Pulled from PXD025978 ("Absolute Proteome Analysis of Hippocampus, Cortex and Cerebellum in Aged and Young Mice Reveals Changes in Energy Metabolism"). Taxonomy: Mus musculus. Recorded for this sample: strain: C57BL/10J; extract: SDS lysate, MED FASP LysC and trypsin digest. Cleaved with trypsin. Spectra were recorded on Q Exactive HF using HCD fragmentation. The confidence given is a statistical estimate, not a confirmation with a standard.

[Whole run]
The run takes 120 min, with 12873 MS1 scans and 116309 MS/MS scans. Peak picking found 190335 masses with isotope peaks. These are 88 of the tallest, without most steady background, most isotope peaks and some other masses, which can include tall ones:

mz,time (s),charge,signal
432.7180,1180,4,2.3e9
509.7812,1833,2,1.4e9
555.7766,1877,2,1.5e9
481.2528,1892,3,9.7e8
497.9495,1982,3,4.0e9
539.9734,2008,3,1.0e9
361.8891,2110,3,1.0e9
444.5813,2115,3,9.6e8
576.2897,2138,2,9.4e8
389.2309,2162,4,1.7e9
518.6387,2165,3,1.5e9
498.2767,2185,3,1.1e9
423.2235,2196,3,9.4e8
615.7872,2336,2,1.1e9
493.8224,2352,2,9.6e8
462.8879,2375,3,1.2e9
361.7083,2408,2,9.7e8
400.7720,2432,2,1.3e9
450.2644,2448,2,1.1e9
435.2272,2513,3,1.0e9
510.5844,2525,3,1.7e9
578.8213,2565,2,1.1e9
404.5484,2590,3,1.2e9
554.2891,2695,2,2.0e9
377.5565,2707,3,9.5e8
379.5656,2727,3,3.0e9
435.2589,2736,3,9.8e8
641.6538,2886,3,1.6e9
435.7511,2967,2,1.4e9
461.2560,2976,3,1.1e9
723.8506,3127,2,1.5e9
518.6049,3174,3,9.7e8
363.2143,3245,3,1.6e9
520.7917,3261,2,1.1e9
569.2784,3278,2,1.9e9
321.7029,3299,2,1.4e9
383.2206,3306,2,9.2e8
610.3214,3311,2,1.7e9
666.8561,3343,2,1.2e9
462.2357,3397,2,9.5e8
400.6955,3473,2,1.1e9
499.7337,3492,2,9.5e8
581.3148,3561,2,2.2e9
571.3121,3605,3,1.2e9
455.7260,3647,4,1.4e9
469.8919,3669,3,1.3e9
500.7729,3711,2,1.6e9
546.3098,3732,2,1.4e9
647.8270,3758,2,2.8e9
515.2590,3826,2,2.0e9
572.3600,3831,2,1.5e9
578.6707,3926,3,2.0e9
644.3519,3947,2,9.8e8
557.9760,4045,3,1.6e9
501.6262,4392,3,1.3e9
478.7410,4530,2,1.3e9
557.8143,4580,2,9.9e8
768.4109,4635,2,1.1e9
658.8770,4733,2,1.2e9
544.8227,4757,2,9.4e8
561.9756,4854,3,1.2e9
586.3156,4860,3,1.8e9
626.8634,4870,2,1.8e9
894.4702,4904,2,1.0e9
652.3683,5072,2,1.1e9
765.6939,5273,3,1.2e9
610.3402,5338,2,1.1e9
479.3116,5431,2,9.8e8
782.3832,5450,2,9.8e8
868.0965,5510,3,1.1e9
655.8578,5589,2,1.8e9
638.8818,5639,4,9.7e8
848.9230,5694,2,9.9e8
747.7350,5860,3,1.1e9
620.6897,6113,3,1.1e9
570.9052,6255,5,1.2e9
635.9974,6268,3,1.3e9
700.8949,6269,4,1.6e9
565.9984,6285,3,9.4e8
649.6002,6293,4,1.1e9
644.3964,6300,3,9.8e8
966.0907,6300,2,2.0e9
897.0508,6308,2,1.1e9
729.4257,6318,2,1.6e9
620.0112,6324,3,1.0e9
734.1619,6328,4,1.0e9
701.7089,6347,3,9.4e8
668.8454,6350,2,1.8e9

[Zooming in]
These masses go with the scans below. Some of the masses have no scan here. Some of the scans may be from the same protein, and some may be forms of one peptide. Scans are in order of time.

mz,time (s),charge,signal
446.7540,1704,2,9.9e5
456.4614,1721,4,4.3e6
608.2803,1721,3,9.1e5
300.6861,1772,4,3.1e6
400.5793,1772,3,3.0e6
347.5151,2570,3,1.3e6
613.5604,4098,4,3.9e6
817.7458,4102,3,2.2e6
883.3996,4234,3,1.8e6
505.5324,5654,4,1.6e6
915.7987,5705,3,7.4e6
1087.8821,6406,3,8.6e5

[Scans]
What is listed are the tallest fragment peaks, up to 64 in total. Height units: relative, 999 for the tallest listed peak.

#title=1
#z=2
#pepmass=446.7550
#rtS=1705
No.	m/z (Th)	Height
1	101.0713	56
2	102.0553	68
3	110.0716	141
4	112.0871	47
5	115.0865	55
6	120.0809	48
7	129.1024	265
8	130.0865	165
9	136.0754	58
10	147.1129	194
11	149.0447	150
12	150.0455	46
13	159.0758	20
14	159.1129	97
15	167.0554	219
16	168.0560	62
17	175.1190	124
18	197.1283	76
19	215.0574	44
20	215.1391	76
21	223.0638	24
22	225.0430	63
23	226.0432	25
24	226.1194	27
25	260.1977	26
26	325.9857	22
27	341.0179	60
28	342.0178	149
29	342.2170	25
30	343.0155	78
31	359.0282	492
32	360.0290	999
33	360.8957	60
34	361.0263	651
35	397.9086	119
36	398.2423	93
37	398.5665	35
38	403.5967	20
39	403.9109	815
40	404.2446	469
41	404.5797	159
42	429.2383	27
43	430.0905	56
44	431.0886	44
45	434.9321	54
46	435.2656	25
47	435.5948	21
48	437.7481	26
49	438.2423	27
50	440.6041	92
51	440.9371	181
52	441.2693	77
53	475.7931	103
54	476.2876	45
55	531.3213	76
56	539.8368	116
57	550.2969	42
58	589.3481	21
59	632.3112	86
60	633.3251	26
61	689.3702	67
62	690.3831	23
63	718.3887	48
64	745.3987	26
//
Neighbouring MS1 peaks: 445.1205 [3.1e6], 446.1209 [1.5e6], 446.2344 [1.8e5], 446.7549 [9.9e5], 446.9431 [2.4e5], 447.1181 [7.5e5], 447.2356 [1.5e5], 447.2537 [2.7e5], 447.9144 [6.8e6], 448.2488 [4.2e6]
What it could be: {"SVRVFER": "80%"}
What each peak is: 102.0553 is Imm-E; 112.0871 is Imm-R-NH3; 120.0809 is Imm-F; 159.1129 is a2; 175.1190 is y1; 437.7481 is precursor-H2O 2+; 438.2423 is precursor-NH3 2+; 550.2969 is y4; 589.3481 is b5; 689.3702 is y5-NH3; 718.3887 is b6

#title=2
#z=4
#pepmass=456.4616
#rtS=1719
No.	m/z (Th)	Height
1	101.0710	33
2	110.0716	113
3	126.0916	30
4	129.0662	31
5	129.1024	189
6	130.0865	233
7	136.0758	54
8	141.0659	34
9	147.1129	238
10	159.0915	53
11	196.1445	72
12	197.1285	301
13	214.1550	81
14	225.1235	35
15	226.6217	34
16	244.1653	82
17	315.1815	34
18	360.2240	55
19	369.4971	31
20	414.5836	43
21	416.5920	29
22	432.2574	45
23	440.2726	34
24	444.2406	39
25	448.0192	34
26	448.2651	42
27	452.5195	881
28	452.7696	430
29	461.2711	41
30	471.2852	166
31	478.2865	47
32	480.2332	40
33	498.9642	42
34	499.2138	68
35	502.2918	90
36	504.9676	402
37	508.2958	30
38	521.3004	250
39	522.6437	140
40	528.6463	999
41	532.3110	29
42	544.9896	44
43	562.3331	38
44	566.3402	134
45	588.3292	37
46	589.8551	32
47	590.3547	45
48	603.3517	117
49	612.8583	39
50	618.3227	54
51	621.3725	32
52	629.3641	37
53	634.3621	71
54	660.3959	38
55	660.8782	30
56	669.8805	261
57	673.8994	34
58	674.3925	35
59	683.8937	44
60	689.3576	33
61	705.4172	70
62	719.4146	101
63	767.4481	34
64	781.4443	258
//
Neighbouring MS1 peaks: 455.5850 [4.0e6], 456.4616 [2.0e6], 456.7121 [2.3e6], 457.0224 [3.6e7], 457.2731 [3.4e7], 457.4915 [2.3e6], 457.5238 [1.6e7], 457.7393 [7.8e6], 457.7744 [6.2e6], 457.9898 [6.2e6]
What it could be: {"RDAHWSEDHAADSRGL": "90%"}
What each peak is: 110.0716 is Imm-H; 159.0915 is Imm-W; 315.1815 is a3; 432.2574 is y4; 480.2332 is b4; 499.2138 is b8 2+; 618.3227 is y6; 689.3576 is y7

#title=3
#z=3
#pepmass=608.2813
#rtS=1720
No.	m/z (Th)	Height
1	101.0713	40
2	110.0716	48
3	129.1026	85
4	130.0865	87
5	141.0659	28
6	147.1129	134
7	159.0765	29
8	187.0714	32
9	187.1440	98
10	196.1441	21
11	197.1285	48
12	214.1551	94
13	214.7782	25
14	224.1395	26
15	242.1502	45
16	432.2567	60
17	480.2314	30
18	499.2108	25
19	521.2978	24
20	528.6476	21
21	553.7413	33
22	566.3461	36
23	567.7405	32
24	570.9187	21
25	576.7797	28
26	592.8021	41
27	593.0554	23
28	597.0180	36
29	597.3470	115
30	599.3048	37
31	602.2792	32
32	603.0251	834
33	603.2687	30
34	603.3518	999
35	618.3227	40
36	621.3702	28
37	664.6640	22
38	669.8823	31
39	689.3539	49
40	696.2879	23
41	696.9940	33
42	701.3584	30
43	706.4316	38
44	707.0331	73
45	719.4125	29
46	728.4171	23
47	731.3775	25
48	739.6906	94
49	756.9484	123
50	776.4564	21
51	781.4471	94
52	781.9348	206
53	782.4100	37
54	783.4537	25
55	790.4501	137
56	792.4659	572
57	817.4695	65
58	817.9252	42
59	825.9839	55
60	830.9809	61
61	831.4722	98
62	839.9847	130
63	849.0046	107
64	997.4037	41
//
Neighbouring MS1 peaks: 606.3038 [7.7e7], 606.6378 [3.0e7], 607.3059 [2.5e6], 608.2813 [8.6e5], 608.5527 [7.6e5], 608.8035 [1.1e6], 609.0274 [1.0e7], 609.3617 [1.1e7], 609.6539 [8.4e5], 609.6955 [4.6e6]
The same neutral mass as scan 2, in a different charge state and at about the same time. The peaks in common include scan 2's b4, b8 2+, y4, y6 and y7.
What it could be: {"RDAHWSEDHAADSRGL": "90%"}
What each peak is: 110.0716 is Imm-H; 432.2567 is y4; 480.2314 is b4; 499.2108 is b8 2+; 567.7405 is b9 2+; 602.2792 is precursor-H2O 3+; 603.2687 is b10 2+; 618.3227 is y6; 689.3539 is y7; 696.2879 is b12 2+; 997.4037 is b8

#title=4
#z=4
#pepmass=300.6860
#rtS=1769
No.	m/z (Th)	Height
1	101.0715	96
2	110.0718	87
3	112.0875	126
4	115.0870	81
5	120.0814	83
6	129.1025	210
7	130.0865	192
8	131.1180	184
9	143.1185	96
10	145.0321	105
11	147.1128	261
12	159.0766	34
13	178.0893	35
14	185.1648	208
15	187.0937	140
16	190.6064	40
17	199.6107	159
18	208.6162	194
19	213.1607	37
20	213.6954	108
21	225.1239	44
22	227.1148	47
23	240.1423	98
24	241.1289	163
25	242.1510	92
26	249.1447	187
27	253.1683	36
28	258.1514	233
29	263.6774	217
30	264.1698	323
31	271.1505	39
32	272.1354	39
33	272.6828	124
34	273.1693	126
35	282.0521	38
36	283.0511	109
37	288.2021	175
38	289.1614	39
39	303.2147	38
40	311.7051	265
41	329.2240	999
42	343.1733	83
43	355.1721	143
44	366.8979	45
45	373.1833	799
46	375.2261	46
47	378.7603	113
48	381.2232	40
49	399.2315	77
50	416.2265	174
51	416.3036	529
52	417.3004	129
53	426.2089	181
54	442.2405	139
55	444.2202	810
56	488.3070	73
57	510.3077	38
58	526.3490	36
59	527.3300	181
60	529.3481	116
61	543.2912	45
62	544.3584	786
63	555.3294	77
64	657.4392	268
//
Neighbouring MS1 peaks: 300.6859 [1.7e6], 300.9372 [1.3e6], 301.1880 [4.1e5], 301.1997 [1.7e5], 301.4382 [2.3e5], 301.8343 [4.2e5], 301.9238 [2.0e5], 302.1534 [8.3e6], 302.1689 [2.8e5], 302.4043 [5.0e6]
What it could be: {"TRDAVLQLRK": "99%"}
What each peak is: 101.0715 is Imm-Q; 112.0875 is Imm-R-NH3; 129.1025 is y1-H2O; 130.0865 is y1-NH3; 147.1128 is y1; 178.0893 is b3-H2O 2+; 185.1648 is int. VL-CO; 187.0937 is b3 2+; 213.1607 is int. VL; 240.1423 is b2-H2O; 241.1289 is b2-NH3; 242.1510 is int. LQ; 264.1698 is y4-NH3 2+; 272.1354 is int. RD; 272.6828 is y4 2+; 303.2147 is y2; 329.2240 is y5 2+; 343.1733 is int. RDA; 355.1721 is b3-H2O; 366.8979 is y9 3+; 373.1833 is b3; 378.7603 is y6 2+; 416.2265 is a4; 416.3036 is y3; 426.2089 is b4-H2O; 442.2405 is int. RDAV; 444.2202 is b4; 526.3490 is y4-H2O; 527.3300 is y4-NH3; 543.2912 is b5; 544.3584 is y4; 657.4392 is y5

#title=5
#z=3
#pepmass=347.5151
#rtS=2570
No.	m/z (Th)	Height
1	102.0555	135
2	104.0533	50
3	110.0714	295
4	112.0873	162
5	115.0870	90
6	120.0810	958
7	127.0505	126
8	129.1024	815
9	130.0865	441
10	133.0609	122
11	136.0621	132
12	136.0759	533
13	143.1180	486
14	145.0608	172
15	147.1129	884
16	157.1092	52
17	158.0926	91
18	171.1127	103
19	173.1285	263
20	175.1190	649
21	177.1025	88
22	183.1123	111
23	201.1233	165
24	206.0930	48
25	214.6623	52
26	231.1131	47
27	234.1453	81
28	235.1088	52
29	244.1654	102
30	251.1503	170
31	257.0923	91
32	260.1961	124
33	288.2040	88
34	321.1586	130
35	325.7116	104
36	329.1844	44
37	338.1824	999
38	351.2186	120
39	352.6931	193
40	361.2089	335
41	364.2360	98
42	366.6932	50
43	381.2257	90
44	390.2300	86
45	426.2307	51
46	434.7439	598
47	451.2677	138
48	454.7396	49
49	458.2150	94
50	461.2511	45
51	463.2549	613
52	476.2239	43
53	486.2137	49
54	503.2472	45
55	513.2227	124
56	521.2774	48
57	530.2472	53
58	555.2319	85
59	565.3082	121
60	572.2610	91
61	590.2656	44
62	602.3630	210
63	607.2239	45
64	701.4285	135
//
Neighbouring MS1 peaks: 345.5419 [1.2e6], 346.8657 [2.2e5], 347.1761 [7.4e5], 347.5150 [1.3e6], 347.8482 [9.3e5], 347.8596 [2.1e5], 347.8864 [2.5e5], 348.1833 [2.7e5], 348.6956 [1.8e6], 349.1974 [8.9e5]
What it could be: {"DGFRNLYR": "99%"}
What each peak is: 112.0873 is Imm-R-NH3; 120.0810 is Imm-F; 136.0759 is Imm-Y; 145.0608 is a2; 157.1092 is y1-H2O; 158.0926 is y1-NH3; 175.1190 is y1; 321.1586 is y2-NH3; 338.1824 is y2; 352.6931 is y5-NH3 2+; 361.2089 is y5 2+; 426.2307 is y6-NH3 2+; 434.7439 is y6 2+; 451.2677 is y3; 454.7396 is y7-NH3 2+; 458.2150 is b4-H2O; 463.2549 is y7 2+; 476.2239 is b4; 565.3082 is y4; 572.2610 is b5-H2O; 590.2656 is b5

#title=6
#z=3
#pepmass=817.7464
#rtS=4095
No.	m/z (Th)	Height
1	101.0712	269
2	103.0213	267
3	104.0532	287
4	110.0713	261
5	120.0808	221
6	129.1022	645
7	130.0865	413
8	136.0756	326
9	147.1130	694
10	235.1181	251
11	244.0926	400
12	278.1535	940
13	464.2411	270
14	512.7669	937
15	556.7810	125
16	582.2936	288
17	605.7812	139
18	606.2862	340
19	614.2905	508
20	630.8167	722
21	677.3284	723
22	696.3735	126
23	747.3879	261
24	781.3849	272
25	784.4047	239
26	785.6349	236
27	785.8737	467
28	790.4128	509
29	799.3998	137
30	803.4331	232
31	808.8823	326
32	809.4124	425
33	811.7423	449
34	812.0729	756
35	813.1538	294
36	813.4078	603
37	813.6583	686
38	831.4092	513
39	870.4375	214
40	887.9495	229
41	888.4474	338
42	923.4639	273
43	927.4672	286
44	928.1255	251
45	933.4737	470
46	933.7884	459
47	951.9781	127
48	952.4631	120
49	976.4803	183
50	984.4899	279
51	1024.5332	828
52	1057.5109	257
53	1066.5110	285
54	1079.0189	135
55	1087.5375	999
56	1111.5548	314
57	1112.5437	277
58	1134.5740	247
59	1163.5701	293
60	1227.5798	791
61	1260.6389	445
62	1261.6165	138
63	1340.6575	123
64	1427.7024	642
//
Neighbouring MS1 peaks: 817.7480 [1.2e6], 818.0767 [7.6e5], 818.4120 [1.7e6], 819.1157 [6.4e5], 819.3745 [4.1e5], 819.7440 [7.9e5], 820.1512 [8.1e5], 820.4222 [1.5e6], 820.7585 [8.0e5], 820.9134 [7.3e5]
What it could be: {"RPPMLTSSNQDLSPHIAGVGDMK": "99%"}
What each peak is: 101.0712 is Imm-Q; 104.0532 is Imm-M; 110.0713 is Imm-H; 129.1022 is y1-H2O; 130.0865 is y1-NH3; 147.1130 is y1; 235.1181 is int. PH; 244.0926 is int. QD; 278.1535 is y2; 464.2411 is y9 2+; 512.7669 is y10 2+; 556.7810 is b10 2+; 605.7812 is b11-NH3 2+; 606.2862 is y6; 614.2905 is b11 2+; 677.3284 is y7; 696.3735 is b6; 790.4128 is y8; 811.7423 is precursor-H2O 3+; 812.0729 is precursor-NH3 3+; 831.4092 is b15 2+; 870.4375 is b8; 887.9495 is b16 2+; 888.4474 is b16 2+ isotope; 923.4639 is b17 2+; 927.4672 is y9; 951.9781 is b18 2+; 976.4803 is y19-H2O 2+; 984.4899 is b9; 1024.5332 is y10; 1079.0189 is b21-NH3 2+; 1087.5375 is b21 2+; 1111.5548 is y11; 1112.5437 is b10; 1227.5798 is b11; 1340.6575 is b12; 1427.7024 is b13

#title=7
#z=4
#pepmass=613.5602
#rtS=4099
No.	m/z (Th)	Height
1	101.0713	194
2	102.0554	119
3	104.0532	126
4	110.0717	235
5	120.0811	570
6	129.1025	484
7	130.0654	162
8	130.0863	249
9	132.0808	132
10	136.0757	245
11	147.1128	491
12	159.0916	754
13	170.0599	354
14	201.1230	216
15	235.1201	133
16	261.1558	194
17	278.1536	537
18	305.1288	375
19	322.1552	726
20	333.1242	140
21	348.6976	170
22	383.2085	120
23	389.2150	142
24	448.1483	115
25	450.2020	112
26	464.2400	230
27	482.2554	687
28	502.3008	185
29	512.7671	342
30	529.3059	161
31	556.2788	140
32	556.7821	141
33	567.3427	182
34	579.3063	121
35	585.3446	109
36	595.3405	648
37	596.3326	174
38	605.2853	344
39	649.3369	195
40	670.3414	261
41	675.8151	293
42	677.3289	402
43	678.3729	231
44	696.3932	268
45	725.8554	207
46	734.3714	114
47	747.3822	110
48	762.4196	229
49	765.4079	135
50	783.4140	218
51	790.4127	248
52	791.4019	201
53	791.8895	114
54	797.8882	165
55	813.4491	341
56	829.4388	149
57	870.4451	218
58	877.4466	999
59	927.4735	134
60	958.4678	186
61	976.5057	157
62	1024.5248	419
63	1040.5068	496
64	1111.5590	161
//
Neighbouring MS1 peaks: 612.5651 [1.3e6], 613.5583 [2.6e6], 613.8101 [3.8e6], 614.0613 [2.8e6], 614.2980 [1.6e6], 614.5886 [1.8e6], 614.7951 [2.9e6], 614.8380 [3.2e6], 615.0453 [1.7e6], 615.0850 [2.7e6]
The same neutral mass as scan 6, in a different charge state and at about the same time. The peaks in common include scan 6's y2, y7, y8, y9, y9 2+, y10, y10 2+ and y11.
What it could be: {"RPPMLTSSNQDLSPHIAGVGDMK": "99%"}
What each peak is: 101.0713 is Imm-Q; 104.0532 is Imm-M; 110.0717 is Imm-H; 129.1025 is y1-H2O; 130.0863 is y1-NH3; 147.1128 is y1; 201.1230 is int. LS; 235.1201 is int. PH; 278.1536 is y2; 348.6976 is b6 2+; 383.2085 is b7-H2O 2+; 450.2020 is y4; 464.2400 is y9 2+; 482.2554 is b4; 512.7671 is y10 2+; 556.2788 is y11 2+; 556.7821 is b10 2+; 567.3427 is a5; 595.3405 is b5; 605.2853 is b11-H2O 2+; 670.3414 is y13 2+; 677.3289 is y7; 678.3729 is b6-H2O; 696.3932 is b6; 725.8554 is y14-NH3 2+; 734.3714 is y14 2+; 765.4079 is b7-H2O; 783.4140 is b7; 790.4127 is y8; 870.4451 is b8; 927.4735 is y9; 1024.5248 is y10; 1111.5590 is y11

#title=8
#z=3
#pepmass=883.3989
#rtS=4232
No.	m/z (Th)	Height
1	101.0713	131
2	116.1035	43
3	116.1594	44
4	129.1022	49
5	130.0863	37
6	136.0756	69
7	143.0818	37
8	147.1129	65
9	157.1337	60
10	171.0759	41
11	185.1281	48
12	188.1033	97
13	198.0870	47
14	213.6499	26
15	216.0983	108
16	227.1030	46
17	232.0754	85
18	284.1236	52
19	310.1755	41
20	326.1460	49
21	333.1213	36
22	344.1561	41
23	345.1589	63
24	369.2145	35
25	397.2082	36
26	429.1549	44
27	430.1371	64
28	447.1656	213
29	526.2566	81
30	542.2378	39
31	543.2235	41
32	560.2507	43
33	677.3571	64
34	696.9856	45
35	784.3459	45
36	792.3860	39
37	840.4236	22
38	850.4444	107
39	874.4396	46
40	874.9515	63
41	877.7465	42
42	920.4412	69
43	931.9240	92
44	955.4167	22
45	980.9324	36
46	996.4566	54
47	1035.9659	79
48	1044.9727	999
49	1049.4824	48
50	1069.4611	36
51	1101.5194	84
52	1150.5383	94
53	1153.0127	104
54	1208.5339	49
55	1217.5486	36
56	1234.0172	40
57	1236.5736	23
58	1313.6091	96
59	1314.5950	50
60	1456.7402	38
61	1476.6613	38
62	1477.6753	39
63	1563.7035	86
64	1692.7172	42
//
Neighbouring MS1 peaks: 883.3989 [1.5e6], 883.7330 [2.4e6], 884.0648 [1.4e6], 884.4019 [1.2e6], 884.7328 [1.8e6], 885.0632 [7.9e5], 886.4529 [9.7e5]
What it could be: {"NTQCIPEGLESYYTEQDSSAREK": "99%"}
What each peak is: 101.0713 is Imm-Q; 129.1022 is y1-H2O; 130.0863 is y1-NH3; 136.0756 is Imm-Y; 147.1129 is y1; 188.1033 is a2; 198.0870 is b2-H2O; 216.0983 is b2; 227.1030 is int. PE; 232.0754 is int. QC; 284.1236 is int. PEG; 326.1460 is b3-H2O; 333.1213 is int. TQC; 344.1561 is b3; 345.1589 is int. QCI; 397.2082 is int. IPEG; 429.1549 is b4-H2O; 430.1371 is b4-NH3; 447.1656 is b4; 542.2378 is b5-H2O; 543.2235 is b5-NH3; 560.2507 is b5; 677.3571 is y6; 792.3860 is y7; 920.4412 is y8; 931.9240 is y16 2+; 996.4566 is y17 2+; 1035.9659 is y18-H2O 2+; 1044.9727 is y18 2+; 1049.4824 is y9; 1101.5194 is y19 2+; 1150.5383 is y10; 1153.0127 is y20 2+; 1208.5339 is y21-NH3 2+; 1313.6091 is y11; 1476.6613 is y12; 1477.6753 is y12 isotope; 1563.7035 is y13; 1692.7172 is y14

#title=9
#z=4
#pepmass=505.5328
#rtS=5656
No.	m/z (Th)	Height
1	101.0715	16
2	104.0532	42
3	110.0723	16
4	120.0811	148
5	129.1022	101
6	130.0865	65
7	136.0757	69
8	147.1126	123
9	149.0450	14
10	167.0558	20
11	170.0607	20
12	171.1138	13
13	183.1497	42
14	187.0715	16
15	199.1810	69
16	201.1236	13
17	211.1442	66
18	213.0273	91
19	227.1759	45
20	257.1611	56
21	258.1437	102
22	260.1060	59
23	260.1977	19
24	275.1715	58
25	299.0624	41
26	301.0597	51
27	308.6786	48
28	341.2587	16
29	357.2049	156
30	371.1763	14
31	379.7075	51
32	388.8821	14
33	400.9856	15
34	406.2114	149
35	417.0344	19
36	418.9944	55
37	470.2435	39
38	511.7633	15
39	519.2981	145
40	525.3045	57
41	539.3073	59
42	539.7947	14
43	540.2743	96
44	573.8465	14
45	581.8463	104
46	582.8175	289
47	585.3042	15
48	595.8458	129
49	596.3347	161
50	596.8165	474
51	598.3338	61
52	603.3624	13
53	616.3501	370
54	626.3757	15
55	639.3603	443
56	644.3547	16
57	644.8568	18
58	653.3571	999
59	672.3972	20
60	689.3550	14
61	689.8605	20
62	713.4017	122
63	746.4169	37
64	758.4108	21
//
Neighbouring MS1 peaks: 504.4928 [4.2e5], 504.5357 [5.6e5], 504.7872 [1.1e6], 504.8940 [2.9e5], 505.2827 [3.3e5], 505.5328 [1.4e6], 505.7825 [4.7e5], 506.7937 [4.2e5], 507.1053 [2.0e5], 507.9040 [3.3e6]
What it could be: {"DGFRNLYRGILPPLMQK picked at isotope +1": "99%"}
What each peak is: 101.0715 is Imm-Q; 104.0532 is Imm-M; 120.0811 is Imm-F; 129.1022 is y1-H2O; 130.0865 is y1-NH3; 136.0757 is Imm-Y; 147.1126 is y1; 171.1138 is int. GI; 183.1497 is int. LP-CO; 199.1810 is int. IL-CO; 211.1442 is int. LP; 227.1759 is int. IL; 257.1611 is y2-H2O; 258.1437 is y2-NH3; 260.1060 is int. MQ; 275.1715 is y2; 308.6786 is y5 2+; 357.2049 is y6 2+; 406.2114 is y3; 470.2435 is int. PLMQ; 511.7633 is b8 2+; 519.2981 is y4; 540.2743 is b9 2+; 596.8165 is b10 2+; 616.3501 is y5; 644.3547 is b11-H2O 2+; 644.8568 is b11-H2O 2+ isotope; 653.3571 is b11 2+; 713.4017 is y6

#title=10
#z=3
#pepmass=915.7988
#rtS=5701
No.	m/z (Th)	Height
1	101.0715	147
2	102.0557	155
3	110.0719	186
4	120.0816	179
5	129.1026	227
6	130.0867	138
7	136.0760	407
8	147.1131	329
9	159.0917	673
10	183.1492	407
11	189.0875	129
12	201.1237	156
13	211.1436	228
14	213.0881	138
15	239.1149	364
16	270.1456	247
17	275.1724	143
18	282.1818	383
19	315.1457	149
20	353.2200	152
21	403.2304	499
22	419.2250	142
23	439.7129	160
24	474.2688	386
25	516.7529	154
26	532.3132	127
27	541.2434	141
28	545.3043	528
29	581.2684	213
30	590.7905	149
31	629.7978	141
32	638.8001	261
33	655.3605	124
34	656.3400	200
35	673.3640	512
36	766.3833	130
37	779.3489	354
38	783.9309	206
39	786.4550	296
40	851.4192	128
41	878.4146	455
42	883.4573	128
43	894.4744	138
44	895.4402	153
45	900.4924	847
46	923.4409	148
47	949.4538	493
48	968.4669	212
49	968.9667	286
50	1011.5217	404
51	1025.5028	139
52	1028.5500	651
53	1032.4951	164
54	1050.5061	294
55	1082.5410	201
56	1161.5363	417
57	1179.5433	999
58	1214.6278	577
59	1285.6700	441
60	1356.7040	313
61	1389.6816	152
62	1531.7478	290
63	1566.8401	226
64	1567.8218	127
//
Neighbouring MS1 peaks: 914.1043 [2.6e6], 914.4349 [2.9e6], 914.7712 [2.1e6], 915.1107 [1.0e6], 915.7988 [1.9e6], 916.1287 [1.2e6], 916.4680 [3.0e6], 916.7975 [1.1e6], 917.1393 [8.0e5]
What it could be: {"THPEWQVATEPIAAWQNIQAAGAQK": "99%"}
What each peak is: 101.0715 is Imm-Q; 102.0557 is Imm-E; 110.0719 is Imm-H; 129.1026 is y1-H2O; 130.0867 is y1-NH3; 147.1131 is y1; 159.0917 is Imm-W; 183.1492 is int. PI-CO; 211.1436 is int. PI; 239.1149 is b2; 275.1724 is y2; 282.1818 is int. PIA; 315.1457 is int. WQ; 353.2200 is int. PIAA; 403.2304 is y4; 439.7129 is b7 2+; 474.2688 is y5; 516.7529 is b9-H2O 2+; 541.2434 is int. PEWQ; 545.3043 is y6; 581.2684 is b10-H2O 2+; 629.7978 is b11-H2O 2+; 638.8001 is b11 2+; 656.3400 is y7-NH3; 673.3640 is y7; 766.3833 is b14 2+; 779.3489 is b6; 783.9309 is y15 2+; 786.4550 is y8; 878.4146 is b7; 883.4573 is y9-NH3; 900.4924 is y9; 923.4409 is b16 2+; 949.4538 is b8; 1011.5217 is y10-NH3; 1028.5500 is y10; 1032.4951 is b9-H2O; 1050.5061 is b9; 1161.5363 is b10-H2O; 1179.5433 is b10; 1214.6278 is y11; 1285.6700 is y12; 1356.7040 is y13; 1389.6816 is b12; 1531.7478 is b14; 1566.8401 is y15

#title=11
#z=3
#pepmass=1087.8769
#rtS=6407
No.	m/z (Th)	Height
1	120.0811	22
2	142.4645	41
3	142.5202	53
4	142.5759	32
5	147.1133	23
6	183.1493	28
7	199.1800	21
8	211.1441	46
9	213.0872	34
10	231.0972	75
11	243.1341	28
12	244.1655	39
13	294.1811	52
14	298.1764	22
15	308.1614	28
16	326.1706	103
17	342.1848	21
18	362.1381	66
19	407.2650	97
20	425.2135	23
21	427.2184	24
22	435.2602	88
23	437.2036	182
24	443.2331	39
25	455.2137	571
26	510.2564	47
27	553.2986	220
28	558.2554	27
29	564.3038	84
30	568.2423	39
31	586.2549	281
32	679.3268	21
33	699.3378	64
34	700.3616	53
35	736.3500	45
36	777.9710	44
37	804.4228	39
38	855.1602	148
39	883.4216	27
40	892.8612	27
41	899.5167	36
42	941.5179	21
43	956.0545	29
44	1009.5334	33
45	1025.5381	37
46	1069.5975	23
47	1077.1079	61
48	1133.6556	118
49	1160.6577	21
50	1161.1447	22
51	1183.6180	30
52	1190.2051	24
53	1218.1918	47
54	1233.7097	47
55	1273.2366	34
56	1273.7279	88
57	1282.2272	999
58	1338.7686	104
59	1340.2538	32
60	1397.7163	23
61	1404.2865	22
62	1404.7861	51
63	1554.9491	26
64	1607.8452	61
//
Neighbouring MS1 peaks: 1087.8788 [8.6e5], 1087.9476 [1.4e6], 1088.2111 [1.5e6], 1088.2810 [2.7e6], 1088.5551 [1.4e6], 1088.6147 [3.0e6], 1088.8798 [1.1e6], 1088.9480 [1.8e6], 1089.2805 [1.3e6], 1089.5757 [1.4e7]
What it could be: {"(pyro)-QPLLEDGFDTIPLMTPLDVNQLQFPPPDK": "90%"}
What each peak is: 120.0811 is Imm-F; 147.1133 is y1; 294.1811 is a3; 407.2650 is a4; 435.2602 is b4; 553.2986 is y5; 564.3038 is b5; 679.3268 is b6; 700.3616 is y6; 736.3500 is b7; 804.4228 is y14 2+; 883.4216 is b8; 941.5179 is y8; 1025.5381 is y18 2+; 1183.6180 is y10; 1397.7163 is y12; 1607.8452 is y14

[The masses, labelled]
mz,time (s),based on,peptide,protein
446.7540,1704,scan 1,SVRVFER (uncertain),"Dguok (or a close relative), if the peptide is right"
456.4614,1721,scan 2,RDAHWSEDHAADSRGL,Nudt9
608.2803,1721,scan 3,RDAHWSEDHAADSRGL,Nudt9
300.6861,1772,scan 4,TRDAVLQLRK,Slc25a51
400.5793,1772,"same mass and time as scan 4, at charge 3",TRDAVLQLRK,Slc25a51
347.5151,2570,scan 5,DGFRNLYR,Slc25a51
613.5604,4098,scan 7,RPPMLTSSNQDLSPHIAGVGDMK,Slc25a51
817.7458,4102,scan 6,RPPMLTSSNQDLSPHIAGVGDMK,Slc25a51
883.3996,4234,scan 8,NTQCIPEGLESYYTEQDSSAREK,Nsg1
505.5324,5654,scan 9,DGFRNLYRGILPPLMQK picked at isotope +1,Slc25a51
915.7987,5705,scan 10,THPEWQVATEPIAAWQNIQAAGAQK,Dguok
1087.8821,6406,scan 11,(pyro)-QPLLEDGFDTIPLMTPLDVNQLQFPPPDK,Nsg1

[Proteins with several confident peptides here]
- Scans 4, 5, 6, 7 and 9: 4 peptides of Mitochondrial nicotinamide adenine dinucleotide transporter SLC25A51 (Slc25a51, Q5HZI9). These scans cover residues 10-32 and 65-91 of its 298 residues.
- Scans 8 and 11: 2 peptides of Neuronal vesicle trafficking-associated protein 1 (Nsg1, Q62092). These scans cover residues 15-43 and 120-142 of its 185 residues.